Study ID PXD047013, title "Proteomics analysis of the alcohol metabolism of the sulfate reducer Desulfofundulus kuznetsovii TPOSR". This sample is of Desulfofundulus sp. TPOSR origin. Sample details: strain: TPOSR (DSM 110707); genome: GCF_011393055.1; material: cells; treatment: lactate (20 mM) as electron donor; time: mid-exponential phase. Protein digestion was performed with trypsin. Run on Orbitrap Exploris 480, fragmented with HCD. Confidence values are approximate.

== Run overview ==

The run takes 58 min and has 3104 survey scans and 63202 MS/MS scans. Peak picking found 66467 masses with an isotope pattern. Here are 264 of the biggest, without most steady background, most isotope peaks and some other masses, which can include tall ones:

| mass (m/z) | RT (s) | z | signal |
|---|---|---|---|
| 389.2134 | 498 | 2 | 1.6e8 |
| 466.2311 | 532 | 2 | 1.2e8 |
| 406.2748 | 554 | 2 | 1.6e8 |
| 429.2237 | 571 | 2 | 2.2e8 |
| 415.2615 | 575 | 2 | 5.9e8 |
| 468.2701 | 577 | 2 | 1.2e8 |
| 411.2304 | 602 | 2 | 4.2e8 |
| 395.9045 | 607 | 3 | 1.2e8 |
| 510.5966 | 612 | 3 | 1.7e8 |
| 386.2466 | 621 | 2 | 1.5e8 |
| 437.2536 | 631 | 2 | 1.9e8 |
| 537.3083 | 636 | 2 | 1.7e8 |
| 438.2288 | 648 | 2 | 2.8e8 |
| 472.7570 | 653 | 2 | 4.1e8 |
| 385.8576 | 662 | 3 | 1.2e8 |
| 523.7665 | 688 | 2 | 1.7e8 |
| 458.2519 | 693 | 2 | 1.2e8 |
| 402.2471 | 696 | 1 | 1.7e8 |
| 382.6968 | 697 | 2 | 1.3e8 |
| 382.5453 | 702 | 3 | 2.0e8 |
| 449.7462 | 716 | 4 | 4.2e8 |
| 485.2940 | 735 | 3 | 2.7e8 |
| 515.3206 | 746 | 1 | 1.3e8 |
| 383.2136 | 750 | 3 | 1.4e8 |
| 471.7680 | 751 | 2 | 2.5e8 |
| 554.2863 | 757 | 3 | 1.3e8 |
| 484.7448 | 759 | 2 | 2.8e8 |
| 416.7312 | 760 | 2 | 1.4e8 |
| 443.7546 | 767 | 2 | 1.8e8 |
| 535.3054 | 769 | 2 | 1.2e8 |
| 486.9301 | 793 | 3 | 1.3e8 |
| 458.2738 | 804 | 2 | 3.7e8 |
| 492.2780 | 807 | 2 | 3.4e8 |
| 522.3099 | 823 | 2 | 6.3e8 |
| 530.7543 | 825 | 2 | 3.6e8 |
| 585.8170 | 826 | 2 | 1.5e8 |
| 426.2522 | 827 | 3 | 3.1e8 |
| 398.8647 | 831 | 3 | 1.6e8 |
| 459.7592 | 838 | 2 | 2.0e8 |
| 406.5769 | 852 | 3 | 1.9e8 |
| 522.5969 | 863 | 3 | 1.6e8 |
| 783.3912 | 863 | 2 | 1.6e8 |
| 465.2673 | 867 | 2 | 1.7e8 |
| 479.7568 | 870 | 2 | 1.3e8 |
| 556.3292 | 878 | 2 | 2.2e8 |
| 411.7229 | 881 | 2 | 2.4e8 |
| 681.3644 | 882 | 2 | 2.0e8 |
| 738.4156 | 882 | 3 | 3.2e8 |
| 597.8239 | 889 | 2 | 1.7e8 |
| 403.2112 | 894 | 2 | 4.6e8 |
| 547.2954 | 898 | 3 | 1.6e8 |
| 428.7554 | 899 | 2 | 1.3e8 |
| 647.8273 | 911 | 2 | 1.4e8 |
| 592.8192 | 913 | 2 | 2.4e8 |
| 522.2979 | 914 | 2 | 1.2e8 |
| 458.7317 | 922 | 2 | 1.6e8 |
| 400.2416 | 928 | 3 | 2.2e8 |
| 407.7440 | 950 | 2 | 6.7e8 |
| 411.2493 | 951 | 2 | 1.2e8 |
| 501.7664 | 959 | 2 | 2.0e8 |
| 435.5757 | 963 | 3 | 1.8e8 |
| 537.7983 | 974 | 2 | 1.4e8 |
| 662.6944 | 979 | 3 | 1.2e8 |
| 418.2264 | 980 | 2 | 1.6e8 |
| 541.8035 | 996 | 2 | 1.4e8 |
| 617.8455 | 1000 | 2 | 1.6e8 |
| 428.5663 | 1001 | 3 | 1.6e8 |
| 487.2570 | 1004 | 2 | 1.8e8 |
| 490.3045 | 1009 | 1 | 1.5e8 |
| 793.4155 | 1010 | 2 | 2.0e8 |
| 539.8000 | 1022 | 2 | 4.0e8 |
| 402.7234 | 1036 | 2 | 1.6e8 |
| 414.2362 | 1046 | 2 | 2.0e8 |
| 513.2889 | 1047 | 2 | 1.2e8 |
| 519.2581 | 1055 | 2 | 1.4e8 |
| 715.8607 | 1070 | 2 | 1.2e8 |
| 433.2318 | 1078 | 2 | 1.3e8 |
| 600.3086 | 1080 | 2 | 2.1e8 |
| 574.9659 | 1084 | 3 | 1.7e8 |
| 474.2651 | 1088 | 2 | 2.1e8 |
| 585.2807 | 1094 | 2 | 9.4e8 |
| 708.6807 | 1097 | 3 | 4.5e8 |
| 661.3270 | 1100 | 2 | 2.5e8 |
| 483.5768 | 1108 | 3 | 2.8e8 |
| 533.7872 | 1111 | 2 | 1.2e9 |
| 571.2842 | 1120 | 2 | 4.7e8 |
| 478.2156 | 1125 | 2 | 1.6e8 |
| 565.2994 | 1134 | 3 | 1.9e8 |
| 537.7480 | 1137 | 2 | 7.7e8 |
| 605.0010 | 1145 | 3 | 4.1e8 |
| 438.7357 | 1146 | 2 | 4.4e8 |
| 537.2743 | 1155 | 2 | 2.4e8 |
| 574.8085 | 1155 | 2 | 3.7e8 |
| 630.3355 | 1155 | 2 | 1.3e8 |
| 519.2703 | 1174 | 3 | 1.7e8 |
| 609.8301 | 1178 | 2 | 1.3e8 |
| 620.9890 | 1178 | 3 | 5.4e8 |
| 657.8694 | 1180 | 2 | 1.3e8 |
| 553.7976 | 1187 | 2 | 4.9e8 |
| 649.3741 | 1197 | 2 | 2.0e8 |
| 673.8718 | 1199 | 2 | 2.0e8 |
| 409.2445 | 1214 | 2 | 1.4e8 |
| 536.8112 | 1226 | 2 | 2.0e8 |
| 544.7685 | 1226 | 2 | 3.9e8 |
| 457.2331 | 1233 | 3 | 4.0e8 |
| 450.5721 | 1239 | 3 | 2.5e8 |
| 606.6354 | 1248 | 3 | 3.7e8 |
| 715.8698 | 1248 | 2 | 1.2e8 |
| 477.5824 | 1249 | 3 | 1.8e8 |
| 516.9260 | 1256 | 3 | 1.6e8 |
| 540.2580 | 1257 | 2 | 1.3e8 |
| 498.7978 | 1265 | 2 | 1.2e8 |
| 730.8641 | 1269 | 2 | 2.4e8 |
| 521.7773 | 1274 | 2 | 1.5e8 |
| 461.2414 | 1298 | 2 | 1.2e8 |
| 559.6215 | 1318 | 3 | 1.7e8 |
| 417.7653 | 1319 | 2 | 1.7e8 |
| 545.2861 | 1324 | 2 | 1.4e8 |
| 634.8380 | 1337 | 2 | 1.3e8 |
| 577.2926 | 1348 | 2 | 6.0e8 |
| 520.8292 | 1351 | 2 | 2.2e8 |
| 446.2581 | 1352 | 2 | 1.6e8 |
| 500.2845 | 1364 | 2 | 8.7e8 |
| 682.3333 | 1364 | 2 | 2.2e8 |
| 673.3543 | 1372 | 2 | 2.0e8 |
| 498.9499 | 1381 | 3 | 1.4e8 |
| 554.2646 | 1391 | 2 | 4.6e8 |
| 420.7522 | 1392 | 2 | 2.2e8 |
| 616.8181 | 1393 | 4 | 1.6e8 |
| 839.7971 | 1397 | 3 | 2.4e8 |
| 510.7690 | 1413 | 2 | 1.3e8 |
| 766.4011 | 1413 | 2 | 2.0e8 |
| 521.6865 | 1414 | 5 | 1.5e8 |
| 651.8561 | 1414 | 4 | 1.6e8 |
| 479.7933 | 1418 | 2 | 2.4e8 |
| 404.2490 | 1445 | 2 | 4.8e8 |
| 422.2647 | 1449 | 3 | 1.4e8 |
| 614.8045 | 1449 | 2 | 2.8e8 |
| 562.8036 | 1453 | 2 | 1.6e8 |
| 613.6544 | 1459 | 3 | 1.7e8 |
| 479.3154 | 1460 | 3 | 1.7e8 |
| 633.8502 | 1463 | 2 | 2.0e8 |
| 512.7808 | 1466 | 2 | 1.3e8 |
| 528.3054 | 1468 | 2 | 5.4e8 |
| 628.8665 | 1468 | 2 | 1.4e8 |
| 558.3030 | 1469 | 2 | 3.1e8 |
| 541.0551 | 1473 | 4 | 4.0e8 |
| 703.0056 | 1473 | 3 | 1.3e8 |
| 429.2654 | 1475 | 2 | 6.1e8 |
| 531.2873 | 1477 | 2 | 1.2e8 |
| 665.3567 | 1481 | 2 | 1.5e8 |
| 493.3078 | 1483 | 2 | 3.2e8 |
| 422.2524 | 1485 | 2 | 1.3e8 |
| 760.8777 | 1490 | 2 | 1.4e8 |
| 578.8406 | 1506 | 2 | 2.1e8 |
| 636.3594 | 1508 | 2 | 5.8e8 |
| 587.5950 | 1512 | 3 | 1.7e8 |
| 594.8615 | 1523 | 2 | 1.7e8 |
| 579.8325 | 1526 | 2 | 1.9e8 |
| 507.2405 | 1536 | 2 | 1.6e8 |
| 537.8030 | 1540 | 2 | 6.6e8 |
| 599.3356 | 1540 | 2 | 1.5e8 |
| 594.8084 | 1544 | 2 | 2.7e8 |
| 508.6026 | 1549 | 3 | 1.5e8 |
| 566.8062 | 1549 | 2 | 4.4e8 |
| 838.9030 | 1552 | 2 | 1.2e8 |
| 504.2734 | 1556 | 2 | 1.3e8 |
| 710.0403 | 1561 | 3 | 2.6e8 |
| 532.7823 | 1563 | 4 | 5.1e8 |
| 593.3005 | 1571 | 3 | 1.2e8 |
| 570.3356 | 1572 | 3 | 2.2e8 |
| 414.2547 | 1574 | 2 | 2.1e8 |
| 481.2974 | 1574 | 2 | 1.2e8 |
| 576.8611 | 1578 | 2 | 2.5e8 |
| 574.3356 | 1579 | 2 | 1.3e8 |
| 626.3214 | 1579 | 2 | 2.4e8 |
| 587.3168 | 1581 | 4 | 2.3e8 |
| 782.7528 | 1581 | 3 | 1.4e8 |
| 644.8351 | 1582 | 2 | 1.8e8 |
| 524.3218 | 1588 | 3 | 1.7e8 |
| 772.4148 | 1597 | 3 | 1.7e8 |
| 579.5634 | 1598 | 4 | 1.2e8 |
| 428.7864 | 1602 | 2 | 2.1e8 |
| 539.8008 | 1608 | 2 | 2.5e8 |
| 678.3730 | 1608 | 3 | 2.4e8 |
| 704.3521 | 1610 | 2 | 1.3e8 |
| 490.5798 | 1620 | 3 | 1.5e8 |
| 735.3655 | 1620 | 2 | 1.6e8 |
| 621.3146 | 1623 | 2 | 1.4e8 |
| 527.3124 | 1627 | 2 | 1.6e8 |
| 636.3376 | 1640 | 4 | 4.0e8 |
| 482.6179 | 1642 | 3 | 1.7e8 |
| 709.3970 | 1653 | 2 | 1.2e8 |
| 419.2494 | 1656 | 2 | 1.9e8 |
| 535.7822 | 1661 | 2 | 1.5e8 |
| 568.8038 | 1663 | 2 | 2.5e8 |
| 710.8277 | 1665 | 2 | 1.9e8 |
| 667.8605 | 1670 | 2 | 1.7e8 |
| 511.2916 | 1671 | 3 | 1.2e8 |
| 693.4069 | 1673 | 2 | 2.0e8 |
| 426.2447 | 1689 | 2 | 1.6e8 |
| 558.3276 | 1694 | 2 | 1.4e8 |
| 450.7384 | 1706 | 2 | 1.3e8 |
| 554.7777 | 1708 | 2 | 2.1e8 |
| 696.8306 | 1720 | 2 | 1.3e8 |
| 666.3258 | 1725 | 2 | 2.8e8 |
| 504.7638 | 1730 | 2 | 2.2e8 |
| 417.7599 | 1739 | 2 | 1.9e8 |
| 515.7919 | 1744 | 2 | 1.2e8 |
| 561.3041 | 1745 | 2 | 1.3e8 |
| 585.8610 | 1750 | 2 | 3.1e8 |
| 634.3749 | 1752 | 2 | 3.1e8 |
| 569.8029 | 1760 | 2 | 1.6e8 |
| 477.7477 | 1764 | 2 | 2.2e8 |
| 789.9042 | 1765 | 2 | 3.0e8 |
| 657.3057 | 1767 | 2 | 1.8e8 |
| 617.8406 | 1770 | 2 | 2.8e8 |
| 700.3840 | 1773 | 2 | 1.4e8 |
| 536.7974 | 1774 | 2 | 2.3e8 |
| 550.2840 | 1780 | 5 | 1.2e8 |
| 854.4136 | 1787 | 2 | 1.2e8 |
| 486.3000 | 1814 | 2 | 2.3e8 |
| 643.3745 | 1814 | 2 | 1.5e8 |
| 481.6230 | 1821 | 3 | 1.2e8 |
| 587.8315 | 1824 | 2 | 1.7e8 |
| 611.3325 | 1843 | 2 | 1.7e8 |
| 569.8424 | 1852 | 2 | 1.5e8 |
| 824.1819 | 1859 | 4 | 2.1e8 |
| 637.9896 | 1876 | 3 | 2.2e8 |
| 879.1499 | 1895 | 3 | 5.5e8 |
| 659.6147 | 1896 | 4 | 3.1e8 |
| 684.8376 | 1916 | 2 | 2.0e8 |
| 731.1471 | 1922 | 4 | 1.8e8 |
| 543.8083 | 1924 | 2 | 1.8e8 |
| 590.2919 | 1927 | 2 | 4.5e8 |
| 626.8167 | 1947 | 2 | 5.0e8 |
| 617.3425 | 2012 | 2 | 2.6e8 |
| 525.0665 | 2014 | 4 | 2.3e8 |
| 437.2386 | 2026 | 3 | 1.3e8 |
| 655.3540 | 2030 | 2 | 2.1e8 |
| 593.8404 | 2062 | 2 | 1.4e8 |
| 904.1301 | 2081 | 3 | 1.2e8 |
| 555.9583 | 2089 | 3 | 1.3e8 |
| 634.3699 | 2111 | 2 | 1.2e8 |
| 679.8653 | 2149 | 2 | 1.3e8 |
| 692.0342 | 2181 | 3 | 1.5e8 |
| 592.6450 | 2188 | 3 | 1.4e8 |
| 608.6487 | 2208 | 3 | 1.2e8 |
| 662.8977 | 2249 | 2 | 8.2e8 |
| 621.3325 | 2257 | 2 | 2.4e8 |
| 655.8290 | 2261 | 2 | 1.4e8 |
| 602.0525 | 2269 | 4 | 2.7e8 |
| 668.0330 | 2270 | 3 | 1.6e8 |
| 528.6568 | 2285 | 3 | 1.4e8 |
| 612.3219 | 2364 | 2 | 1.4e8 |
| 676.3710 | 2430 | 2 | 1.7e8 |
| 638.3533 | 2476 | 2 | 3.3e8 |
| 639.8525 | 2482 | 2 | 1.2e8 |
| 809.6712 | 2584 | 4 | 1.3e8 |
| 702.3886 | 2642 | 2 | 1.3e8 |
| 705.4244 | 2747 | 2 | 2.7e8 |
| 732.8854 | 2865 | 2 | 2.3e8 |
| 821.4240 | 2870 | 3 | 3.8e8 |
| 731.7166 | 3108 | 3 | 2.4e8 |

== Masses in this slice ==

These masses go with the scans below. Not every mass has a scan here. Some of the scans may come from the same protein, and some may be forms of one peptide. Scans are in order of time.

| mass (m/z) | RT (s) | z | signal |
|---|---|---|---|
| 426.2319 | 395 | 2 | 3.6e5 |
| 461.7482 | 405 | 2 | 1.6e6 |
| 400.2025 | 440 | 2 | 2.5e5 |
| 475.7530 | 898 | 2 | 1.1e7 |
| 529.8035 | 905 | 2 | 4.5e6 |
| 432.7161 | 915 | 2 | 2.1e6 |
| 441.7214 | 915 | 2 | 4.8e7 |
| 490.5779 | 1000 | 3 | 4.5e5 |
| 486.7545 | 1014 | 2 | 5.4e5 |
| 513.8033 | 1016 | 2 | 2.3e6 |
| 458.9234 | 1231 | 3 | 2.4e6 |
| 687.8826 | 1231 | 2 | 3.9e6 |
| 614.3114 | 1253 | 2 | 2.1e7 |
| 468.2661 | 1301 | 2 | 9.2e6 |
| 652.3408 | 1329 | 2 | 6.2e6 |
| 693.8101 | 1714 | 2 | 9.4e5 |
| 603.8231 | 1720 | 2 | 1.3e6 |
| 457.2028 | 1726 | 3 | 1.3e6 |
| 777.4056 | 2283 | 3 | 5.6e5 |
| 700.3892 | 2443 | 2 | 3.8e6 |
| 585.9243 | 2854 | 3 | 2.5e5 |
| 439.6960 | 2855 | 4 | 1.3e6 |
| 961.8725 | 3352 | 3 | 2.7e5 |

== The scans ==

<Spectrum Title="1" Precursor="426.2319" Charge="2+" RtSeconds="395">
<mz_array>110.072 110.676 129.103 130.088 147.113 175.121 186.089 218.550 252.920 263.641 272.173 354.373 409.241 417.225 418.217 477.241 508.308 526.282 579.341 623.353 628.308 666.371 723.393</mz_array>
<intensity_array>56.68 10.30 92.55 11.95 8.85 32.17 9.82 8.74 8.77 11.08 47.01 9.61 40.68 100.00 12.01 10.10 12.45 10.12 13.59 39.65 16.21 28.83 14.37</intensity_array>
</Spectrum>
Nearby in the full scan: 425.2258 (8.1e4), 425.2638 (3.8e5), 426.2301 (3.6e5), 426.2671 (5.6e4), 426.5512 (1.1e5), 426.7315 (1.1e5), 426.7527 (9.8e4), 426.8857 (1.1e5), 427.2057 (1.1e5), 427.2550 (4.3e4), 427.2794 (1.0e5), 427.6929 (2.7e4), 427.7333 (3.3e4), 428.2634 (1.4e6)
Peak assignments: immonium H 110.07; y1 175.12; b2 186.09; y2 272.17; parent-H2O^2 417.23; y4 508.31; y5 579.34; y6 666.37; y7 723.39
First choice: QGSAVHPR
ID confidence: very strong, 99%

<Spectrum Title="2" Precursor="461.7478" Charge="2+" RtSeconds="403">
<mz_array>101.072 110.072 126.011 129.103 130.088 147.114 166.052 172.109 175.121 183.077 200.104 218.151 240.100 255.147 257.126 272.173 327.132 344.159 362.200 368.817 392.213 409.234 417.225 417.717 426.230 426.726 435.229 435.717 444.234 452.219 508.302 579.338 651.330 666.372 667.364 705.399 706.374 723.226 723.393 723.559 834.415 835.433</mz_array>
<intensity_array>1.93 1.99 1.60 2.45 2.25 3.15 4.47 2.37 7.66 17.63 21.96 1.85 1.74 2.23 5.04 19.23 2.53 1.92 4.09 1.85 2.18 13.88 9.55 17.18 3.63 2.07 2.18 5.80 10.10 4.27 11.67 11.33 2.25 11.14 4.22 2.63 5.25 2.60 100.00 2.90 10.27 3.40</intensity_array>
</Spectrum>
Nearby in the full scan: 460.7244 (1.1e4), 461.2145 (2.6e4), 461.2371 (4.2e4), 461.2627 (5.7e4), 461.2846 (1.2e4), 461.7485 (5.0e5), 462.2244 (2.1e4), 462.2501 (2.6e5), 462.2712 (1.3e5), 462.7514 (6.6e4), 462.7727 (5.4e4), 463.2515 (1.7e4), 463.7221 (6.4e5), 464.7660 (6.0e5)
Compared with scan 1, this peptide measures about 71.03 Da heavier. The peaks in common include that scan's y1, y2, y4, y5, y6 and y7. Moved by the same mass: scan 1's b2 to 257.13 (b3 here).
Peak assignments: immonium Q 101.07; immonium H 110.07; a2 172.11; y1 175.12; b2-NH3 183.08; b2 200.10; b3-NH3 240.10; y2-NH3 255.15; b3 257.13; y2 272.17; b4-NH3 327.13; b4 344.16; y7^2 362.20; y3 409.23; y8-H2O^2 417.23; y8-NH3^2 417.72; y8^2 426.23; y4 508.30; y5 579.34; b7 651.33; y6 666.37; y7-NH3 706.37; y7 723.39
First choice: AQGSAVHPR
ID confidence: very strong, 99%

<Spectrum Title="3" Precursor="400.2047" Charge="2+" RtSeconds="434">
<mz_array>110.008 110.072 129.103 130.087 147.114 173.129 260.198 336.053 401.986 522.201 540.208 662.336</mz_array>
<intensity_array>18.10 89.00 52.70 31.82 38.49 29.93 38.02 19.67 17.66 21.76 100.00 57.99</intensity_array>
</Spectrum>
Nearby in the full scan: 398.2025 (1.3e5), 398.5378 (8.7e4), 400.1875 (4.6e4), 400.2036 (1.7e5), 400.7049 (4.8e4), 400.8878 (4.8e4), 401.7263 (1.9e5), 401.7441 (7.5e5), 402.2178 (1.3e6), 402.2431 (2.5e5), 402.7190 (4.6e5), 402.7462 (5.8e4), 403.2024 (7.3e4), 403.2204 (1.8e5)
Peak assignments: immonium H 110.07; y1-H2O 129.10; y1-NH3 130.09; y1 147.11; y2 260.20; b5-H2O 522.20; b5 540.21; y6 662.34
First choice: HGSEELK
ID confidence: strong, 95%

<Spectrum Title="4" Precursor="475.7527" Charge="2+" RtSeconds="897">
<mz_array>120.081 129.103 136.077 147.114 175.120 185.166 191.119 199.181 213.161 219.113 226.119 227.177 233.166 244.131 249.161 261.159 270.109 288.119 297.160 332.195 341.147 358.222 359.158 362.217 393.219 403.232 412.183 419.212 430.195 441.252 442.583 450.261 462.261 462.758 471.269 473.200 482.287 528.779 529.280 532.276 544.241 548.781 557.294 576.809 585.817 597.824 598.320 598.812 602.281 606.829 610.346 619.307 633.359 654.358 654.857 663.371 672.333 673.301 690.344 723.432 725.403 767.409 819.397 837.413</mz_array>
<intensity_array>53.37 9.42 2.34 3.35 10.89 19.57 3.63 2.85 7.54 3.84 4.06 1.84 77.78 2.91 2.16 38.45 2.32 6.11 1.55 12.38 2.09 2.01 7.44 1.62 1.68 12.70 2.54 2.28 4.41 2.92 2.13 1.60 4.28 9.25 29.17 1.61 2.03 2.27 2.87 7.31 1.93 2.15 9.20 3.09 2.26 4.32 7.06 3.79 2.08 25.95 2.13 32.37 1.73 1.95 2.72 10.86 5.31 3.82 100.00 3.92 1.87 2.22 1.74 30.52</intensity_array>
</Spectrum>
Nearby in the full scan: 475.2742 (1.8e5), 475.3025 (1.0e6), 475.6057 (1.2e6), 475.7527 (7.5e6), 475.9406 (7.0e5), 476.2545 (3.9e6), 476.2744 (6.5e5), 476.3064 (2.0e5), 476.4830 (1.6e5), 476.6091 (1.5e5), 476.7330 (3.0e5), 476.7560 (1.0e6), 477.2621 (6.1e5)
Peak assignments: immonium F 120.08; y1-H2O 129.10; y1 147.11; internal FA-CO 191.12; internal FA 219.11; a2 233.17; y2-NH3 244.13; b2 261.16; internal ASE-H2O 270.11; internal ASE 288.12; b3 332.20; internal ASEA 359.16; y4 403.23; y8^2 419.21; y5 532.28; y6-NH3 602.28; b6 619.31; b7-H2O 672.33; b7 690.34; y8-H2O 819.40; y8 837.41
First choice: LFASEAANK
ID confidence: very strong, 99%

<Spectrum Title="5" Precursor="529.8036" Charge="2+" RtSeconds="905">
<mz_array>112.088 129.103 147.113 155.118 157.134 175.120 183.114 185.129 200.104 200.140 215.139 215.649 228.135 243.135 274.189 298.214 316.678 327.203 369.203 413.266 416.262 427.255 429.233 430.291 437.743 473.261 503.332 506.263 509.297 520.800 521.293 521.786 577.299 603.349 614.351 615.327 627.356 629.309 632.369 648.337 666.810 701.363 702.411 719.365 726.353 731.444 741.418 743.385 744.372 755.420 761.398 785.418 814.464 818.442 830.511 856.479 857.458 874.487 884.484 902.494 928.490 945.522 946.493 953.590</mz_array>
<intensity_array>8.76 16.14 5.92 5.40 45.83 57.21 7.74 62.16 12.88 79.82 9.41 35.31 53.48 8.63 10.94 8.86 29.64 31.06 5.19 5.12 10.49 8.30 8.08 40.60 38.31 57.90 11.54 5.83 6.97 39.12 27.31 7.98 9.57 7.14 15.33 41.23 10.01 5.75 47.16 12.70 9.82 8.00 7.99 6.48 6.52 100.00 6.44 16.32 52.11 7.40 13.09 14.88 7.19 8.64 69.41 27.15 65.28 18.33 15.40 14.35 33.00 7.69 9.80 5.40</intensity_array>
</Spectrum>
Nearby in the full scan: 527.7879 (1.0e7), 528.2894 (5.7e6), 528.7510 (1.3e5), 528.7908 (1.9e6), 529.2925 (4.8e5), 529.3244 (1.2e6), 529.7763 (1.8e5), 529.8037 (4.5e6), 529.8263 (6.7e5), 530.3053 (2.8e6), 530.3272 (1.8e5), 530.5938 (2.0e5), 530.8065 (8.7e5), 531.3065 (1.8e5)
Peak assignments: immonium R-NH3 112.09; a2 157.13; y1 175.12; b2 185.13; internal LE-CO 215.14; internal LE 243.14; y2 274.19; b3 298.21; y5^2 316.68; y3-NH3 413.27; b4 427.26; y7-NH3^2 429.23; y3 430.29; y7^2 437.74; y8^2 473.26; parent-H2O^2 520.80; parent-NH3^2 521.29; y5-NH3 615.33; y6-H2O 743.39; y6-NH3 744.37; y6 761.40; b7 785.42; y7-NH3 857.46; b8 884.48; y8-NH3 928.49; y8 945.52
First choice: LALESDRVR
ID confidence: very strong, 99%

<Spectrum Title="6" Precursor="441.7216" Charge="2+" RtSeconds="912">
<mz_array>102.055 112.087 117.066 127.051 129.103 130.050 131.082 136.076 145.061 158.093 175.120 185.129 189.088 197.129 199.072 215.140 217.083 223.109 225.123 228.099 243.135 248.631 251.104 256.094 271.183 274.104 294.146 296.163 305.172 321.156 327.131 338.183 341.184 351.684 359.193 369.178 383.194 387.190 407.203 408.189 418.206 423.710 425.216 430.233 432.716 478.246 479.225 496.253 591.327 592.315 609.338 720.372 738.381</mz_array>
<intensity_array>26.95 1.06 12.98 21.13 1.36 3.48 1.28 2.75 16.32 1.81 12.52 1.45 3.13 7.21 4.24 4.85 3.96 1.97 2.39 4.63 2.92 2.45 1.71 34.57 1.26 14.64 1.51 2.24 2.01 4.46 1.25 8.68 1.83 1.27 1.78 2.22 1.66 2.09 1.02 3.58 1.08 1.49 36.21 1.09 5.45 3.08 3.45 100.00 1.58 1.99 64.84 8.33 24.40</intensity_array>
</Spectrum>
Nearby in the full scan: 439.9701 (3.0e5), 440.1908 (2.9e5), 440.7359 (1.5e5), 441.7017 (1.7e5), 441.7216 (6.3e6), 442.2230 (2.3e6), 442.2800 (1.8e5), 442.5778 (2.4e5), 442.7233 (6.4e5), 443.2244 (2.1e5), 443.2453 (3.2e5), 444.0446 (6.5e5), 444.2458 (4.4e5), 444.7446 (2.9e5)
Peak assignments: immonium E 102.06; immonium R-NH3 112.09; a2 117.07; b2-H2O 127.05; immonium Y 136.08; b2 145.06; y1-NH3 158.09; y1 175.12; internal LA 185.13; internal SE-CO 189.09; internal SE-H2O 199.07; internal EL-CO 215.14; internal SE 217.08; internal SY-CO 223.11; internal EL-H2O 225.12; internal EL 243.14; y4^2 248.63; internal SY 251.10; b3-H2O 256.09; b3 274.10; y5-H2O^2 296.16; y5^2 305.17; y2-NH3 321.16; y2 338.18; a4 359.19; b4-H2O 369.18; b4 387.19; y3-H2O 407.20; y3-NH3 408.19; y3 425.22; parent-H2O^2 432.72; y4-H2O 478.25; y4-NH3 479.23; y4 496.25; y5-H2O 591.33; y5-NH3 592.32; y5 609.34; y6-H2O 720.37; y6 738.38
First choice: GSELASYR
ID confidence: very strong, 99%

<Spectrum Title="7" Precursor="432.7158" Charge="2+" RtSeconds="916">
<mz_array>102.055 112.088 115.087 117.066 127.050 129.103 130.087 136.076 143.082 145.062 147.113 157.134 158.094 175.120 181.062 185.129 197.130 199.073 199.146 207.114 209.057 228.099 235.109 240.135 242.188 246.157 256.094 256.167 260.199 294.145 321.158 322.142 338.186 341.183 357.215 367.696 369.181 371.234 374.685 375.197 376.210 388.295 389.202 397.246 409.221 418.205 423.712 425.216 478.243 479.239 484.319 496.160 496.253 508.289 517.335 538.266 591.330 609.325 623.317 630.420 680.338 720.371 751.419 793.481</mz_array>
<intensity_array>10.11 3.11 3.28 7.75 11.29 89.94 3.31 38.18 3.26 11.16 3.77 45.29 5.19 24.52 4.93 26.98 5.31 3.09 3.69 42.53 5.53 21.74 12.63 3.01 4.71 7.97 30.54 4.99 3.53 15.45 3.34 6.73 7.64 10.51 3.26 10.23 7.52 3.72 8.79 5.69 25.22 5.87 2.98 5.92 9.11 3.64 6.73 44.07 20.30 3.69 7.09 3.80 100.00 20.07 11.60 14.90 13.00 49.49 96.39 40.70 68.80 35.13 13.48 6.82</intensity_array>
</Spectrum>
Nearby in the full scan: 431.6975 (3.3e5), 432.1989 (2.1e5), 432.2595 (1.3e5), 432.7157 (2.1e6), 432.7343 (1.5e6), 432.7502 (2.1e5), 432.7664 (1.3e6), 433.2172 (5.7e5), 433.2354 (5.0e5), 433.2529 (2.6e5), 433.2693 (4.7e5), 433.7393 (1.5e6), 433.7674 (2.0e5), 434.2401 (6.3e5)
Peak assignments: immonium R-NH3 112.09; a2 117.07; b2-H2O 127.05; immonium Y 136.08; b2 145.06; y1-NH3 158.09; y1 175.12; a3 228.10; b3 256.09; y2-NH3 321.16; internal ASY 322.14; y2 338.19; a4 341.18; b4 369.18; parent-H2O^2 423.71; y3 425.22; y4-H2O 478.24; y4 496.25; y5-H2O 591.33; y6 720.37
First choice: GSE[Dehydrated]LASYR
ID confidence: very weak, 25%

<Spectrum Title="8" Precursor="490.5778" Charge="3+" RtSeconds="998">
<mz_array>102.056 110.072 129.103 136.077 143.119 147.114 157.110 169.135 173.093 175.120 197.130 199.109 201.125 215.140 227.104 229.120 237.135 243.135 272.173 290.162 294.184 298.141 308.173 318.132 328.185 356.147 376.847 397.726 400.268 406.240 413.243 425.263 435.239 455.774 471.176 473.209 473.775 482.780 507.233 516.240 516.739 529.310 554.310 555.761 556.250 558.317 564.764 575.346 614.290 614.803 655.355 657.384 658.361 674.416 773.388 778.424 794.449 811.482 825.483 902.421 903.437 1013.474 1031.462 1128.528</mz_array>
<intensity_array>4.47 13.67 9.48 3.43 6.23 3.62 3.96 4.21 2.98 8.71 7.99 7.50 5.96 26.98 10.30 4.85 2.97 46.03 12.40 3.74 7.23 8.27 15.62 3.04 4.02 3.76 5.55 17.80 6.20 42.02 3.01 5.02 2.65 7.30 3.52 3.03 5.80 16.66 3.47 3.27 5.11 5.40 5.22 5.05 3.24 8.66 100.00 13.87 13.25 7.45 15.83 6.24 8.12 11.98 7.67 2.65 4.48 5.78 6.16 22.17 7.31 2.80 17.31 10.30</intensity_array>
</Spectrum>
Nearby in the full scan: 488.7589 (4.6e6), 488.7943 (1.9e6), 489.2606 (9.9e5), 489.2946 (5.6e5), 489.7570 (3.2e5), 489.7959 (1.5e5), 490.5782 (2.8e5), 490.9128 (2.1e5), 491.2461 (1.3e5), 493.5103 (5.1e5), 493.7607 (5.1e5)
Peak assignments: immonium E 102.06; y1-H2O 157.11; internal VP-CO 169.14; y1 175.12; internal VP 197.13; internal PE-CO 199.11; internal EV-CO 201.13; a2 215.14; internal PE 227.10; internal EV 229.12; b2 243.14; y2 272.17; internal PEE 356.15; y9^3 376.85; y3 400.27; internal PEED 471.18; y8-H2O^2 507.23; y8^2 516.24; y4 529.31; y9-H2O^2 555.76; y9-NH3^2 556.25; y9^2 564.76; y10^2 614.29; y5 658.36; y6 773.39; y7 902.42; y8-H2O 1013.47; y8 1031.46; y9 1128.53
First choice: IEVPEEDEEKPR
ID confidence: very strong, 99%

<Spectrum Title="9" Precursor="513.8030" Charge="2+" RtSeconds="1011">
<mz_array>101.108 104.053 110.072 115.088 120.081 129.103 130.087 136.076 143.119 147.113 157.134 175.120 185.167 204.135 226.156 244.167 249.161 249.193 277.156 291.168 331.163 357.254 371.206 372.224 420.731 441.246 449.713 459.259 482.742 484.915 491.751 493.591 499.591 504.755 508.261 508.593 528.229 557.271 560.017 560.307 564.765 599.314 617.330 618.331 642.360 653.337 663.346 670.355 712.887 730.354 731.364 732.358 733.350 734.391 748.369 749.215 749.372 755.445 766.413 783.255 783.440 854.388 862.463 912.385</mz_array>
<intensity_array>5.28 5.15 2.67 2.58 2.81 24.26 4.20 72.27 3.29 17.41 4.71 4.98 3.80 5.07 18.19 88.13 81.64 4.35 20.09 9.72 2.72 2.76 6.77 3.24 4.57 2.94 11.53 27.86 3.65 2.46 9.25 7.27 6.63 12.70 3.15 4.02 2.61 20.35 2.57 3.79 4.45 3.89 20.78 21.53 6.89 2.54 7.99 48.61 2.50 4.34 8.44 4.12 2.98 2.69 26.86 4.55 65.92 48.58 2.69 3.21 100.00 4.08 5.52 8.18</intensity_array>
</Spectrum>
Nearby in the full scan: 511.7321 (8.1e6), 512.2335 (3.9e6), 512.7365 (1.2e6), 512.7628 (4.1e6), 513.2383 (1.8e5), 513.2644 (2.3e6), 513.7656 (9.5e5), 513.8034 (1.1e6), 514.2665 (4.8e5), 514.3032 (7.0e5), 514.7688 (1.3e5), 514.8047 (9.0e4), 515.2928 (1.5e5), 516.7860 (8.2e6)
Peak assignments: immonium K 101.11; y1-H2O 129.10; y1-NH3 130.09; y1 147.11; y2-H2O 226.16; y2 244.17; y3 357.25; b3 371.21; b5 557.27; a6 642.36; b6 670.36; a7 755.45; b7-NH3 766.41; b7 783.44
First choice: RVDGELLPK
ID confidence: very strong, 99%

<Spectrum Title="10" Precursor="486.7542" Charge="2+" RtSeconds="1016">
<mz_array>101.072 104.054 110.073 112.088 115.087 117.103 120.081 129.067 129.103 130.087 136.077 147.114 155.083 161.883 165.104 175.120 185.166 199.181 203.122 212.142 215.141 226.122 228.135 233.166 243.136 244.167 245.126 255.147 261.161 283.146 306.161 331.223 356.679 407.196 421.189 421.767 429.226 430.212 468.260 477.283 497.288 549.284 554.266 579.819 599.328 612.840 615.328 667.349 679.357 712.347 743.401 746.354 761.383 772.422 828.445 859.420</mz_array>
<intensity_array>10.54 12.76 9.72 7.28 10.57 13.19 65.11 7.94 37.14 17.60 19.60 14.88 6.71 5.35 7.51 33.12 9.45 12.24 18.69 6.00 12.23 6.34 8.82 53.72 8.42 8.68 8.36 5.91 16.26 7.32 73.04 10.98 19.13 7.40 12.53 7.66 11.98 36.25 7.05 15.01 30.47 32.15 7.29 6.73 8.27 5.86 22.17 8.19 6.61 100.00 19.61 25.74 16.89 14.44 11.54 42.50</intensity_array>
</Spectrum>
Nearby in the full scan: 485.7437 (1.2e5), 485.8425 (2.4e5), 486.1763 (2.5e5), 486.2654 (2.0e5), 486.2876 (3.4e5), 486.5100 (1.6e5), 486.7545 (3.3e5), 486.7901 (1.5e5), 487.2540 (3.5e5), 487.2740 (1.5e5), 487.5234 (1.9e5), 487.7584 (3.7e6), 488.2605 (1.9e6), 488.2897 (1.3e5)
Peak assignments: immonium M 104.05; immonium R-NH3 112.09; immonium F 120.08; immonium Y 136.08; y1 175.12; a2 233.17; b2 261.16; y2 306.16; y5^2 356.68; internal YKD 407.20; y3 421.19; y6^2 430.21; y4 549.28; internal FYKD 554.27; b5 667.35; y5 712.35; y6 859.42
First choice: IFYKDMR
ID confidence: very strong, 99%

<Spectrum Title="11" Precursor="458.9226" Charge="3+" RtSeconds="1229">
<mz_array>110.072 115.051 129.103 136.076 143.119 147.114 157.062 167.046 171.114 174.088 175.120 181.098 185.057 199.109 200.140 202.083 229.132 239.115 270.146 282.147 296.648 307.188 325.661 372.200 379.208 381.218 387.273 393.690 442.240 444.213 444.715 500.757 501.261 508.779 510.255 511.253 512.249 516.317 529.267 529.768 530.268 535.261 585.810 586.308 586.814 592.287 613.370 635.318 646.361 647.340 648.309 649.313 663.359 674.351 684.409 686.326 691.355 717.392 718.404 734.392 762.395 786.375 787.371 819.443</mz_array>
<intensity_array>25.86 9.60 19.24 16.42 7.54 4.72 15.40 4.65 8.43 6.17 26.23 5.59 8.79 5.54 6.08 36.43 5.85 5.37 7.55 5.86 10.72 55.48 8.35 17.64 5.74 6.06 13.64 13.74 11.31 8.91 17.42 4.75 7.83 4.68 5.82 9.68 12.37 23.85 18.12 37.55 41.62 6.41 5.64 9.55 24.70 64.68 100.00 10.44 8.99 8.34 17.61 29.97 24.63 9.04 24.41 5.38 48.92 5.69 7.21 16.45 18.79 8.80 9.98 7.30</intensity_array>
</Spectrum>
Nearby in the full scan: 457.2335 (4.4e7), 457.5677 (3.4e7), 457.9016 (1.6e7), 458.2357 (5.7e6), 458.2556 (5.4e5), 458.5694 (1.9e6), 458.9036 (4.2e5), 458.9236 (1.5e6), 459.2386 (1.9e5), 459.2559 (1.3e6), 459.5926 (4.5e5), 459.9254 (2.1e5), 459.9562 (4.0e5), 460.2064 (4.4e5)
Peak assignments: immonium Y 136.08; internal VA-CO 143.12; internal VA 171.11; y1 175.12; b5^2 296.65; y5^2 307.19; b3 372.20; y3 387.27; y4 516.32; b4 535.26; b5 592.29; y5 613.37; a6 663.36; y6 684.41; b6 691.36; b7 762.40
First choice: RSQYGVAPELVR
ID confidence: very strong, 99%

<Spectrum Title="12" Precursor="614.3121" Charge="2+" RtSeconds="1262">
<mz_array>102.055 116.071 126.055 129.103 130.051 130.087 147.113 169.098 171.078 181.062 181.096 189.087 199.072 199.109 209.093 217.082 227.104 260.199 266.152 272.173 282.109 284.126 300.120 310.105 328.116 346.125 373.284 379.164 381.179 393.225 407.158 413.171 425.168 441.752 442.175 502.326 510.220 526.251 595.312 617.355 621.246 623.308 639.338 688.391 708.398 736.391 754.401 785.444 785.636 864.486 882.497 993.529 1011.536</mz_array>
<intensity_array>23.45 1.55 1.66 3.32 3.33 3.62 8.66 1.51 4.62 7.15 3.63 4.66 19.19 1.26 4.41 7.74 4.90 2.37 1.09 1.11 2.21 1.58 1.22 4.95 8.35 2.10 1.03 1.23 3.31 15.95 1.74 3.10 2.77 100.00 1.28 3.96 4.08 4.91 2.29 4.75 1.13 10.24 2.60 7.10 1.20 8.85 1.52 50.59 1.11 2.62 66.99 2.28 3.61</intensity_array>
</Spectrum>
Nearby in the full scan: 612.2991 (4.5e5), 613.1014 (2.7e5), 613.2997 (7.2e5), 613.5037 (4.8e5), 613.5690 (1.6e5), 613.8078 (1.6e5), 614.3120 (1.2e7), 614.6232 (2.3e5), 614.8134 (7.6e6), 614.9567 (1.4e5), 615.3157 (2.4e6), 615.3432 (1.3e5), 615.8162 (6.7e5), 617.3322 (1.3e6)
Peak assignments: a1 102.06; y1-H2O 129.10; y1-NH3 130.09; y1 147.11; internal PA 169.10; a2 189.09; b2-H2O 199.07; internal EP-CO 199.11; internal EP-H2O 209.09; b2 217.08; internal EP 227.10; y2 260.20; internal PPA 266.15; internal PAD 284.13; b3-H2O 328.12; b3 346.13; y3 373.28; internal PPAD 381.18; y7^2 393.23; internal PADE 413.17; b4-H2O 425.17; y8^2 441.75; y4 502.33; internal PPADE 510.22; internal PADEI 526.25; y5 617.36; internal PPADEI 623.31; internal PADEII 639.34; y6 688.39; y7 785.44; y8-H2O 864.49; y8 882.50; y9-H2O 993.53; y9 1011.54
First choice: ESEPPADEIIK
ID confidence: very strong, 99%

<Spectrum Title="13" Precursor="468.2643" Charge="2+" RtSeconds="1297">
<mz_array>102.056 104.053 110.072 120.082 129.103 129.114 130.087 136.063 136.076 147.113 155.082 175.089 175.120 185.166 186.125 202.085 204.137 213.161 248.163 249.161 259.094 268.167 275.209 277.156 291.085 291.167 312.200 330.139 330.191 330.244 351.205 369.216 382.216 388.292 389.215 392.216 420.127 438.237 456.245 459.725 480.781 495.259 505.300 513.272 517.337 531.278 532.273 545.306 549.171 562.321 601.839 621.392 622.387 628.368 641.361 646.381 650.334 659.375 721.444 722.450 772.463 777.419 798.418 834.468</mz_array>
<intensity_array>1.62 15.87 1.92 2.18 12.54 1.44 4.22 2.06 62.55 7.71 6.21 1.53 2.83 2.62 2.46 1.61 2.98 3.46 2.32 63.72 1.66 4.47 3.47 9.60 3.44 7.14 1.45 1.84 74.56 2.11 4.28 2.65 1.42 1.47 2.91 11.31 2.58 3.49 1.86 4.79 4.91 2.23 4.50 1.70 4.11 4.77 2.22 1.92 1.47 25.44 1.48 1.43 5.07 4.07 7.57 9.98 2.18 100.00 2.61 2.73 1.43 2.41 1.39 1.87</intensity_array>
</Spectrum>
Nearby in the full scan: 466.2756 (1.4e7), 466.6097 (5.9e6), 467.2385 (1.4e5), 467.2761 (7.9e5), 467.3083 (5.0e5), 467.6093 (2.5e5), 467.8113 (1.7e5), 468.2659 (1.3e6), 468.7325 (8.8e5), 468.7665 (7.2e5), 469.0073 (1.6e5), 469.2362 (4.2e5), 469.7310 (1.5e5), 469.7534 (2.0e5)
Peak assignments: y1-H2O 129.10; y1-NH3 130.09; immonium Y 136.08; y1 147.11; internal PG 155.08; y2-H2O 186.13; y2 204.14; a2 249.16; internal LPG 268.17; b2 277.16; y3 291.17; y7^2 330.19; internal PGLT 369.22; y4 392.22; internal PGLTS 456.25; y5 505.30; internal PGLTSG 513.27; y6 562.32; y7-H2O 641.36; y7 659.38; y8 772.46
First choice: YLPGLTSGK
ID confidence: very strong, 99%

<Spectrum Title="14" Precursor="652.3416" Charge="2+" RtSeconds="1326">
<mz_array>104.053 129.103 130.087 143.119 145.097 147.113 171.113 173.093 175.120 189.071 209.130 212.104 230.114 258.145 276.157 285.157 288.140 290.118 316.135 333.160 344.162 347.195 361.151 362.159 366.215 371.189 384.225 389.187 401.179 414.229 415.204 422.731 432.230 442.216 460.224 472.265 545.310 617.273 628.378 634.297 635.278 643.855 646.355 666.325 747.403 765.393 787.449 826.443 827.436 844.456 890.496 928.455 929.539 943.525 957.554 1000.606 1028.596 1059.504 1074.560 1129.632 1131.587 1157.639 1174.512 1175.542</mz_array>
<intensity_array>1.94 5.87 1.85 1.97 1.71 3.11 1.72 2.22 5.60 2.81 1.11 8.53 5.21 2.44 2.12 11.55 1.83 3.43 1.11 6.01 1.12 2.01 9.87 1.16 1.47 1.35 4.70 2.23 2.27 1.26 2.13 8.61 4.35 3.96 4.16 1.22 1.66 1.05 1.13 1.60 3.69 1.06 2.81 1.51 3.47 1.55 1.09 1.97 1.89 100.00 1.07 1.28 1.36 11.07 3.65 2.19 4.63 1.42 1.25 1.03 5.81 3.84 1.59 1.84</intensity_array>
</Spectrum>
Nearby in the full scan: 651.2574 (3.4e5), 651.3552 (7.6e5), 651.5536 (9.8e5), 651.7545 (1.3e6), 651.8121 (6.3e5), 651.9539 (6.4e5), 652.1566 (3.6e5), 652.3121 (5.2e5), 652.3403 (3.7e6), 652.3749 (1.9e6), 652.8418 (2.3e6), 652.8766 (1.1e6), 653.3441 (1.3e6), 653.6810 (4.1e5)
Peak assignments: immonium M 104.05; internal IG-CO 143.12; a2 145.10; internal IG 171.11; b2 173.09; y1 175.12; internal GM 189.07; b3-H2O 212.10; b3 230.11; internal GMV 288.14; internal TGM 290.12; y3-NH3 344.16; internal TGMV 389.19; y8^2 422.73; a5 432.23; b5-H2O 442.22; b5 460.22; y9^2 472.27; y5 545.31; y6 646.36; y7 747.40; y8-H2O 826.44; y8-NH3 827.44; y8 844.46; y9 943.53; y10 1074.56; y11 1131.59
First choice: ATGMVPTTAIGER
ID confidence: very strong, 99%

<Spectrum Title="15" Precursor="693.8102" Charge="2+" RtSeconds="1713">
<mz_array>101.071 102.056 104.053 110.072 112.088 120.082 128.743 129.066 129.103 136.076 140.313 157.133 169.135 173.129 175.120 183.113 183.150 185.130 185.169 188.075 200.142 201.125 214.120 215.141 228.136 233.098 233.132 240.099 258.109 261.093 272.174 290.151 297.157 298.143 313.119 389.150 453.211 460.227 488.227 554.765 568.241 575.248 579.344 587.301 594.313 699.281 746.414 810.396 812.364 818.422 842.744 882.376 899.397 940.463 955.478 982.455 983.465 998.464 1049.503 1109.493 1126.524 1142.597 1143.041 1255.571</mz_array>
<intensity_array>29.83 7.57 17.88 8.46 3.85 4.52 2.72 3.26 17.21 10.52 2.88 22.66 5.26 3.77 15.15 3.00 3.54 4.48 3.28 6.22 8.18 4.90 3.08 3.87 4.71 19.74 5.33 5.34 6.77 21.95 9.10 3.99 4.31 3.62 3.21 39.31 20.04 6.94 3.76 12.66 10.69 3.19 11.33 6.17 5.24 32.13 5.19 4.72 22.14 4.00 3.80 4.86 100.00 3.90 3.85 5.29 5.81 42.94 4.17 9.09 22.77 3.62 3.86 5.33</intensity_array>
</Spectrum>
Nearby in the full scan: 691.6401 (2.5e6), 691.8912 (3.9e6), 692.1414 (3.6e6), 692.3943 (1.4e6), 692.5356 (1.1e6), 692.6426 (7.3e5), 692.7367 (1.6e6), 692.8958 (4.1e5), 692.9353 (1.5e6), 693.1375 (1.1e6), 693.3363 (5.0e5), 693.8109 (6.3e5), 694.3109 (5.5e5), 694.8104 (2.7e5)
Peak assignments: immonium Q 101.07; immonium E 102.06; immonium M 104.05; immonium R-NH3 112.09; immonium Y 136.08; internal SI-CO 173.13; y1 175.12; internal SI-H2O 183.11; internal QV-CO 200.14; internal SI 201.13; internal QV 228.14; a2 233.10; internal EQ-H2O 240.10; internal EQ 258.11; b2 261.09; y2 290.15; b3 389.15; y3 453.21; a4 460.23; b4 488.23; y9-H2O^2 554.77; y4 568.24; b5 575.25; y5 699.28; y6 812.36; y7-NH3 882.38; y7 899.40; y8 998.46; y9-NH3 1109.49; y9 1126.52; y10 1255.57
First choice: MEQVSIMDYDR
ID confidence: very strong, 99%

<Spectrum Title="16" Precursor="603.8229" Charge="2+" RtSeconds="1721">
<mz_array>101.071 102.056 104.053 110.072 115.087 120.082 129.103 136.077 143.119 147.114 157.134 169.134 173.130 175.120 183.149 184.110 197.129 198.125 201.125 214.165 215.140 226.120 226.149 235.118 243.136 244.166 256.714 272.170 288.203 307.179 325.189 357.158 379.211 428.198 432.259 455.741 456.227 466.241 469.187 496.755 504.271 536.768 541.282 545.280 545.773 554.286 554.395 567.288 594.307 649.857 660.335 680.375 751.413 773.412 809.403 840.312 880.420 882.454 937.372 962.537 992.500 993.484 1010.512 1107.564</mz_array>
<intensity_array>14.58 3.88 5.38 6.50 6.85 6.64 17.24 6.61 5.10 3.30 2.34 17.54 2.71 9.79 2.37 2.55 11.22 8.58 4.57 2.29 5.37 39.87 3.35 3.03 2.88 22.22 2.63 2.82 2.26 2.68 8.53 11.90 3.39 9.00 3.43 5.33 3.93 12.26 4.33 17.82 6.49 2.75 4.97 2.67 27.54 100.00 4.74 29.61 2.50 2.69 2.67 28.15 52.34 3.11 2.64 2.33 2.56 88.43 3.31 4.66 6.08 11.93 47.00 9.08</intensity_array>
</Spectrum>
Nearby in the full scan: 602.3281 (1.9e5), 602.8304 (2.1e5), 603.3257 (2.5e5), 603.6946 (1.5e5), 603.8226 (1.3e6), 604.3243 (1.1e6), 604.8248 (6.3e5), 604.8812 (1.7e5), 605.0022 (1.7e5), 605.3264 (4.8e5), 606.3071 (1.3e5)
Peak assignments: immonium Q 101.07; immonium M 104.05; immonium F 120.08; a2 169.13; y1 175.12; b2 197.13; internal PQ-CO 198.13; internal LT 215.14; internal PQ 226.12; b3-H2O 307.18; b3 325.19; internal PQM 357.16; y3 379.21; internal PQMA 428.20; b4 456.23; y4 466.24; y9-H2O^2 496.76; internal PQMAL 541.28; y10-H2O^2 545.28; y10-NH3^2 545.77; y10^2 554.29; y5 567.29; y6 680.38; y7 751.41; y8 882.45; y9-H2O 992.50; y9-NH3 993.48; y9 1010.51; y10 1107.56
First choice: VPQMALTSGFR
ID confidence: very strong, 99%

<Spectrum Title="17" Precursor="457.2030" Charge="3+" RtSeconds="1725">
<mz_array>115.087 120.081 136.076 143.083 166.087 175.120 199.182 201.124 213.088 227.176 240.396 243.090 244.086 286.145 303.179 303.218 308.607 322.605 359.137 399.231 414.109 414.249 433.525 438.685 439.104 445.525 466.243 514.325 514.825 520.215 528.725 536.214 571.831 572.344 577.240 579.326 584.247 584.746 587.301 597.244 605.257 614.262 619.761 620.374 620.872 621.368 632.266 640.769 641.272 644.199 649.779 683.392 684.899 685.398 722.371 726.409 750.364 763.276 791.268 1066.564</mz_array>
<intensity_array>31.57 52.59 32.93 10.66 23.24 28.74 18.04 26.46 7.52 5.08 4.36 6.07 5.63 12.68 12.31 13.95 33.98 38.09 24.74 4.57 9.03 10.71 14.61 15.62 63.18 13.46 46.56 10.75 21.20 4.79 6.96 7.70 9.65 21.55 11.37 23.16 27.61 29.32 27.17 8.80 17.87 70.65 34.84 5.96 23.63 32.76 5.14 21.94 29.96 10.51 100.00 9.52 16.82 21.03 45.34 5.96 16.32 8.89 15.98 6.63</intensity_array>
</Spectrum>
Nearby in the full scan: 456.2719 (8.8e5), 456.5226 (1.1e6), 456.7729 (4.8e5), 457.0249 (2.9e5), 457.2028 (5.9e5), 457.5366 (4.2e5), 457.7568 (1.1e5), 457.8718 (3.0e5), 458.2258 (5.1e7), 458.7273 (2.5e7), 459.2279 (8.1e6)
Peak assignments: a2 115.09; immonium F 120.08; immonium Y 136.08; b2 143.08; y1 175.12; y2 303.18; y10^3 433.53; y6-NH3^2 438.69; y3 466.24; y7-NH3^2 520.22; y7^2 528.73; y8-NH3^2 577.24; y4 579.33; y9-H2O^2 605.26; y9^2 614.26; y10-H2O^2 640.77; y10-NH3^2 641.27; b6 644.20; y10^2 649.78; a7 763.28; b7 791.27
First choice: AAGNYEFLYQR and a calcium ion in place of two protons (+37.947 Da), position not fixed by the fragments
ID confidence: strong, 90%

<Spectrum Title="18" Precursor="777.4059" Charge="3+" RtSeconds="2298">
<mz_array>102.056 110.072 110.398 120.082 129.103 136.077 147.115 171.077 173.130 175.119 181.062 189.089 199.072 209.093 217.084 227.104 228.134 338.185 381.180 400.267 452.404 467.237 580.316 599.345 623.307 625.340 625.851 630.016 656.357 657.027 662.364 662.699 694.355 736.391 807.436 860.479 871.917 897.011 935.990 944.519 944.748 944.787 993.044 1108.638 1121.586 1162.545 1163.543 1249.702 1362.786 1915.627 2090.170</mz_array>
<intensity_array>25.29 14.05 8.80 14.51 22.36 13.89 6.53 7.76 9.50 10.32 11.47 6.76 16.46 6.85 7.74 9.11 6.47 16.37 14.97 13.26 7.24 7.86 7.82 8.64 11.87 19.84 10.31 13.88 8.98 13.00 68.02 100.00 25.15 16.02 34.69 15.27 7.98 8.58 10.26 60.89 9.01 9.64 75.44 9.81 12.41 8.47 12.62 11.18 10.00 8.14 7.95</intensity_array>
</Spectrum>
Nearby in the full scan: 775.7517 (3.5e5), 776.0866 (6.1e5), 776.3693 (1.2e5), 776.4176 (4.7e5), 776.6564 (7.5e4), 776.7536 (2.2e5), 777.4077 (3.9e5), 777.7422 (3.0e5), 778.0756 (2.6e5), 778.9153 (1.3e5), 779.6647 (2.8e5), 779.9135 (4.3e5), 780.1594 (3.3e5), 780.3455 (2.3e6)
Relative to scan 12, the neutral mass is about 1102.59 Da heavier. Shared peaks include that scan's b2. Moved by the same mass, divided by the ion's charge: scan 12's y1 to 1249.70 (y10 here), y2 to 1362.79 (y11 here), y7^2 to 944.52 (y16^2 here), y8^2 to 993.04 (y17^2 here).
Peak assignments: a1 102.06; immonium Y 136.08; y1 175.12; a2 189.09; b2-H2O 199.07; internal EP-H2O 209.09; b2 217.08; internal EP 227.10; internal NI 228.13; y2 338.19; internal PPAD 381.18; y3 467.24; y4 580.32; internal PPADEI 623.31; y17^3 662.36; y17^3 iso1 662.70; y5 694.36; y6 807.44; y14^2 860.48; y16-NH3^2 935.99; y16^2 944.52; y17^2 993.04; y9 1121.59; y10 1249.70; y11 1362.79
First choice: ESEPPADEIIKSNILNLEYR
ID confidence: very strong, 99%

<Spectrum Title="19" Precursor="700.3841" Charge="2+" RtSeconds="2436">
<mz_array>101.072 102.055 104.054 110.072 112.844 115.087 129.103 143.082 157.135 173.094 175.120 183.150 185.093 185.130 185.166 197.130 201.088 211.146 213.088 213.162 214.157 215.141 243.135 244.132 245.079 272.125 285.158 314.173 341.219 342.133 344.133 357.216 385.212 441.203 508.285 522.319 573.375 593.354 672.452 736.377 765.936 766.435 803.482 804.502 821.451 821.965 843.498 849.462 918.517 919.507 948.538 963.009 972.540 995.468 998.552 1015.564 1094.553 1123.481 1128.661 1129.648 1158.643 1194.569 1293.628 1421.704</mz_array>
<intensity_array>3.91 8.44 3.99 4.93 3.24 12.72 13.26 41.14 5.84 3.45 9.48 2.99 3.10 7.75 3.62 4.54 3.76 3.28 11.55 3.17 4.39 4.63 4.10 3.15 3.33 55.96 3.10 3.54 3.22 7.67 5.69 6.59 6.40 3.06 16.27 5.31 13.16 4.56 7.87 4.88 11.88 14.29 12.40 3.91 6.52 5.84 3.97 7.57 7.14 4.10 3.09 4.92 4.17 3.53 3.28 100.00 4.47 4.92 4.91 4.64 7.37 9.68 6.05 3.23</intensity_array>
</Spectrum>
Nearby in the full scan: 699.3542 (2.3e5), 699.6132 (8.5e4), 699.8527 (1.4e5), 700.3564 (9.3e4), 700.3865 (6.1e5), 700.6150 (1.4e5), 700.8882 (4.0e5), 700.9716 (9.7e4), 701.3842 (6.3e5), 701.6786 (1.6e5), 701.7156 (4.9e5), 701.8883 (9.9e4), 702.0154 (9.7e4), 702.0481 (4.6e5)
Peak assignments: immonium E 102.06; immonium M 104.05; a2 115.09; b2 143.08; internal AE-CO 173.09; y1 175.12; internal LP-CO 183.15; internal PD-CO 185.09; internal VL-CO 185.17; internal AE 201.09; internal LP 211.15; internal PD 213.09; internal VL 213.16; internal EL-CO 215.14; internal EL 243.14; a3 244.13; b3 272.13; internal AEL 314.17; a4 357.22; b4 385.21; y9^2 508.29; y5 573.38; y6 672.45; y7 803.48; y8 918.52; y9-NH3 998.55; y9 1015.56; y10 1128.66
First choice: AAELPDMVSVLVR
ID confidence: strong, 90%

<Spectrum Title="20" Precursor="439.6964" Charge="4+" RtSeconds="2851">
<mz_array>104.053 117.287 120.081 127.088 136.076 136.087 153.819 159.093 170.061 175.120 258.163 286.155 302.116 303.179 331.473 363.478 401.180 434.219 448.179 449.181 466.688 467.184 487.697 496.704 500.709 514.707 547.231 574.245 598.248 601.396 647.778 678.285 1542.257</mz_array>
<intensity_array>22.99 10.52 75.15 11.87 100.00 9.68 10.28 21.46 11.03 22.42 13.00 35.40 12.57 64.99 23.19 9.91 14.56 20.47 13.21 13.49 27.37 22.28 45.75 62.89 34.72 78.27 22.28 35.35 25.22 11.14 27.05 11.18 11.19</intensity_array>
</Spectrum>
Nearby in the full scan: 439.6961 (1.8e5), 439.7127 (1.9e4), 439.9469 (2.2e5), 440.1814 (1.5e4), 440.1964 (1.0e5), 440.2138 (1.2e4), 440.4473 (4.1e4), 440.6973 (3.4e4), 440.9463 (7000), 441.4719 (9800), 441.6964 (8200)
Peak assignments: immonium M 104.05; immonium F 120.08; immonium Y 136.08; immonium W 159.09; y1 175.12; a2 258.16; b2 286.16; internal WD 302.12; y2 303.18; b3 401.18; y3 434.22; y6^2 448.18; y7-H2O^2 487.70; y7^2 496.70; y10^2 678.29
First choice: VWDLSYPEFFMQR with a calcium ion in place of two protons (+37.947 Da) (unlocalised)
ID confidence: strong, 90%

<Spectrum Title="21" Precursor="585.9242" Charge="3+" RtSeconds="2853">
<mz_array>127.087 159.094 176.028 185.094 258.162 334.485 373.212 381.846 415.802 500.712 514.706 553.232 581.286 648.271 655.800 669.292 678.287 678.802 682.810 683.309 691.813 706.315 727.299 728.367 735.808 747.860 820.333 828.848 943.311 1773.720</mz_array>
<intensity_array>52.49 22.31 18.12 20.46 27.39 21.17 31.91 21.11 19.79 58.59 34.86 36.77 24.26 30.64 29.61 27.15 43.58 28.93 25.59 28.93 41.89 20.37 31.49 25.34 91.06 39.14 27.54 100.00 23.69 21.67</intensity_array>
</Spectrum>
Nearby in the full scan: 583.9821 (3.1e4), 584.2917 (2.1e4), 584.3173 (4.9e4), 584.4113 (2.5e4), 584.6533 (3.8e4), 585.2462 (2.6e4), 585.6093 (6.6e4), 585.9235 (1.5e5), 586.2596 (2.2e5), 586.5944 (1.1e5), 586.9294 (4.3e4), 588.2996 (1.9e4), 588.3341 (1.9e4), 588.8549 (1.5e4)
Peak assignments: immonium W 159.09; a2 258.16; y4 581.29; y10-H2O^2 669.29; y10^2 678.29; y11-NH3^2 727.30; y5 728.37; y11^2 735.81; y12-NH3^2 820.33; y12^2 828.85
First choice: VWDLSYPEFFMQR, carrying a calcium ion in place of two protons (+37.947 Da) at an undetermined site
ID confidence: weak, 40%

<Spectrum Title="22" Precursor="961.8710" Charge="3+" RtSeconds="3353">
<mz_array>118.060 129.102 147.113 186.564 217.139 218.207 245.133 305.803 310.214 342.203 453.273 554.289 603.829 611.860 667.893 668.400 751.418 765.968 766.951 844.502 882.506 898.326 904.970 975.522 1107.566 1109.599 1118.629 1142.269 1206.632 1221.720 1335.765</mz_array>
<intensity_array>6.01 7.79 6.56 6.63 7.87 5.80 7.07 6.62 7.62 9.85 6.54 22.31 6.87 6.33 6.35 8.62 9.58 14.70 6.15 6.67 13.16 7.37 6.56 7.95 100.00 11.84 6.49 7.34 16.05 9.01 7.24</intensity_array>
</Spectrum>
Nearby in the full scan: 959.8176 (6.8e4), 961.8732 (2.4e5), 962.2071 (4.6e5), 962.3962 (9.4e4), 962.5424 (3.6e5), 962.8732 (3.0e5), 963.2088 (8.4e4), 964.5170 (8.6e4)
Against scan 16, the neutral mass is about 1676.96 Da heavier. The peaks in common include scan 16's y7, y10 and y10^2.
Peak assignments: b3 342.20; internal IPLE 453.27; y10^2 554.29; y11^2 603.83; b12^2 667.89; b12^2 iso1 668.40; y7 751.42; b14-H2O^2 765.97; y10 1107.57; y11 1206.63; b11 1221.72
First choice: EVLVAEKIPLELLTEVPQMALTSGFR
ID confidence: weak, 60%

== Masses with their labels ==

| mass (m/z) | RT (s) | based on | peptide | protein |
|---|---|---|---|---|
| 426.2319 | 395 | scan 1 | QGSAVHPR | Putative adenylylsulfate reductase-associated electron transfer protein QmoB (A0A1M6L585) |
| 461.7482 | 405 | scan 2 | AQGSAVHPR | Putative adenylylsulfate reductase-associated electron transfer protein QmoB (A0A1M6L585) |
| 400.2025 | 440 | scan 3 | HGSEELK | Glutaryl-CoA dehydrogenase (Non-decarboxylating) (A0A1M6A4N6) |
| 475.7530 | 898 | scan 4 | LFASEAANK | Glutaryl-CoA dehydrogenase (Non-decarboxylating) (A0A1M6A4N6) |
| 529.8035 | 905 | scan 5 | LALESDRVR | Putative adenylylsulfate reductase-associated electron transfer protein QmoB (A0A1M6L585) |
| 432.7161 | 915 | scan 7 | GSE[Dehydrated]LASYR (only a guess) | Putative adenylylsulfate reductase-associated electron transfer protein QmoB (A0A1M6L585), if the peptide is right |
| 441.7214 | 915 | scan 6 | GSELASYR | Putative adenylylsulfate reductase-associated electron transfer protein QmoB (A0A1M6L585) |
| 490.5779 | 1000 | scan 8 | IEVPEEDEEKPR | Putative adenylylsulfate reductase-associated electron transfer protein QmoB (A0A1M6L585) |
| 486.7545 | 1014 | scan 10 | IFYKDMR | Putative adenylylsulfate reductase-associated electron transfer protein QmoB (A0A1M6L585) |
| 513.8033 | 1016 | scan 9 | RVDGELLPK | LarA-like N-terminal domain-containing protein (A0A1M6F9H2) |
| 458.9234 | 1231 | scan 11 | RSQYGVAPELVR | LarA-like N-terminal domain-containing protein (A0A1M6F9H2) |
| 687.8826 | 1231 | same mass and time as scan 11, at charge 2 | RSQYGVAPELVR | LarA-like N-terminal domain-containing protein (A0A1M6F9H2) |
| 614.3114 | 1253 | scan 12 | ESEPPADEIIK | Putative adenylylsulfate reductase-associated electron transfer protein QmoB (A0A1M6L585) |
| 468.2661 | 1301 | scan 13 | YLPGLTSGK | Glutaryl-CoA dehydrogenase (Non-decarboxylating) (A0A1M6A4N6) |
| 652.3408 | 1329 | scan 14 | ATGMVPTTAIGER | Putative adenylylsulfate reductase-associated electron transfer protein QmoB (A0A1M6L585) |
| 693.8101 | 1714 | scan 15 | MEQVSIMDYDR | Putative adenylylsulfate reductase-associated electron transfer protein QmoB (A0A1M6L585) |
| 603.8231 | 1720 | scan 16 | VPQMALTSGFR | Heterodisulfide reductase subunit C (A0A1M6L8S7) |
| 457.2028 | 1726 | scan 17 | AAGNYEFLYQR and a calcium ion in place of two protons (+37.947 Da), position not fixed by the fragments | Putative adenylylsulfate reductase-associated electron transfer protein QmoB (A0A1M6L585) |
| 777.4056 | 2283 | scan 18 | ESEPPADEIIKSNILNLEYR | Putative adenylylsulfate reductase-associated electron transfer protein QmoB (A0A1M6L585) |
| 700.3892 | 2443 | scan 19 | AAELPDMVSVLVR | LarA-like N-terminal domain-containing protein (A0A1M6F9H2) |
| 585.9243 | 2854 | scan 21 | VWDLSYPEFFMQR, carrying a calcium ion in place of two protons (+37.947 Da) at an undetermined site (only a guess) | Putative adenylylsulfate reductase-associated electron transfer protein QmoB (A0A1M6L585), if the peptide is right |
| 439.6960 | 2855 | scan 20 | VWDLSYPEFFMQR, carrying a calcium ion in place of two protons (+37.947 Da) at an undetermined site | Putative adenylylsulfate reductase-associated electron transfer protein QmoB (A0A1M6L585) |
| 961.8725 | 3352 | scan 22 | EVLVAEKIPLELLTEVPQMALTSGFR (uncertain) | Heterodisulfide reductase subunit C (A0A1M6L8S7), if the peptide is right |

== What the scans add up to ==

- Scans 1, 2, 5, 6, 8, 10, 12, 14, 15, 17, 18 and 20: 12 peptides of Putative adenylylsulfate reductase-associated electron transfer protein QmoB (SAMN02745219_03060, A0A1M6L585, Desulfofundulus thermosubterraneus). These scans cover residues 339-356, 403-415, 426-445, 508-529, 592-603, 676-683 and 694-713 of its 736 residues. Scans 7 and 21 may belong here too.
- Scans 3, 4 and 13: 3 peptides of Glutaryl-CoA dehydrogenase (Non-decarboxylating) (SAMN02745219_00003, A0A1M6A4N6, Desulfofundulus thermosubterraneus). These scans cover residues 101-107, 110-118 and 321-329 of its 387 residues.
- Scans 9, 11 and 19: 3 peptides of LarA-like N-terminal domain-containing protein (SAMN02745219_01411, A0A1M6F9H2, Desulfofundulus thermosubterraneus). These scans cover residues 13-24, 27-39 and 457-465 of its 480 residues.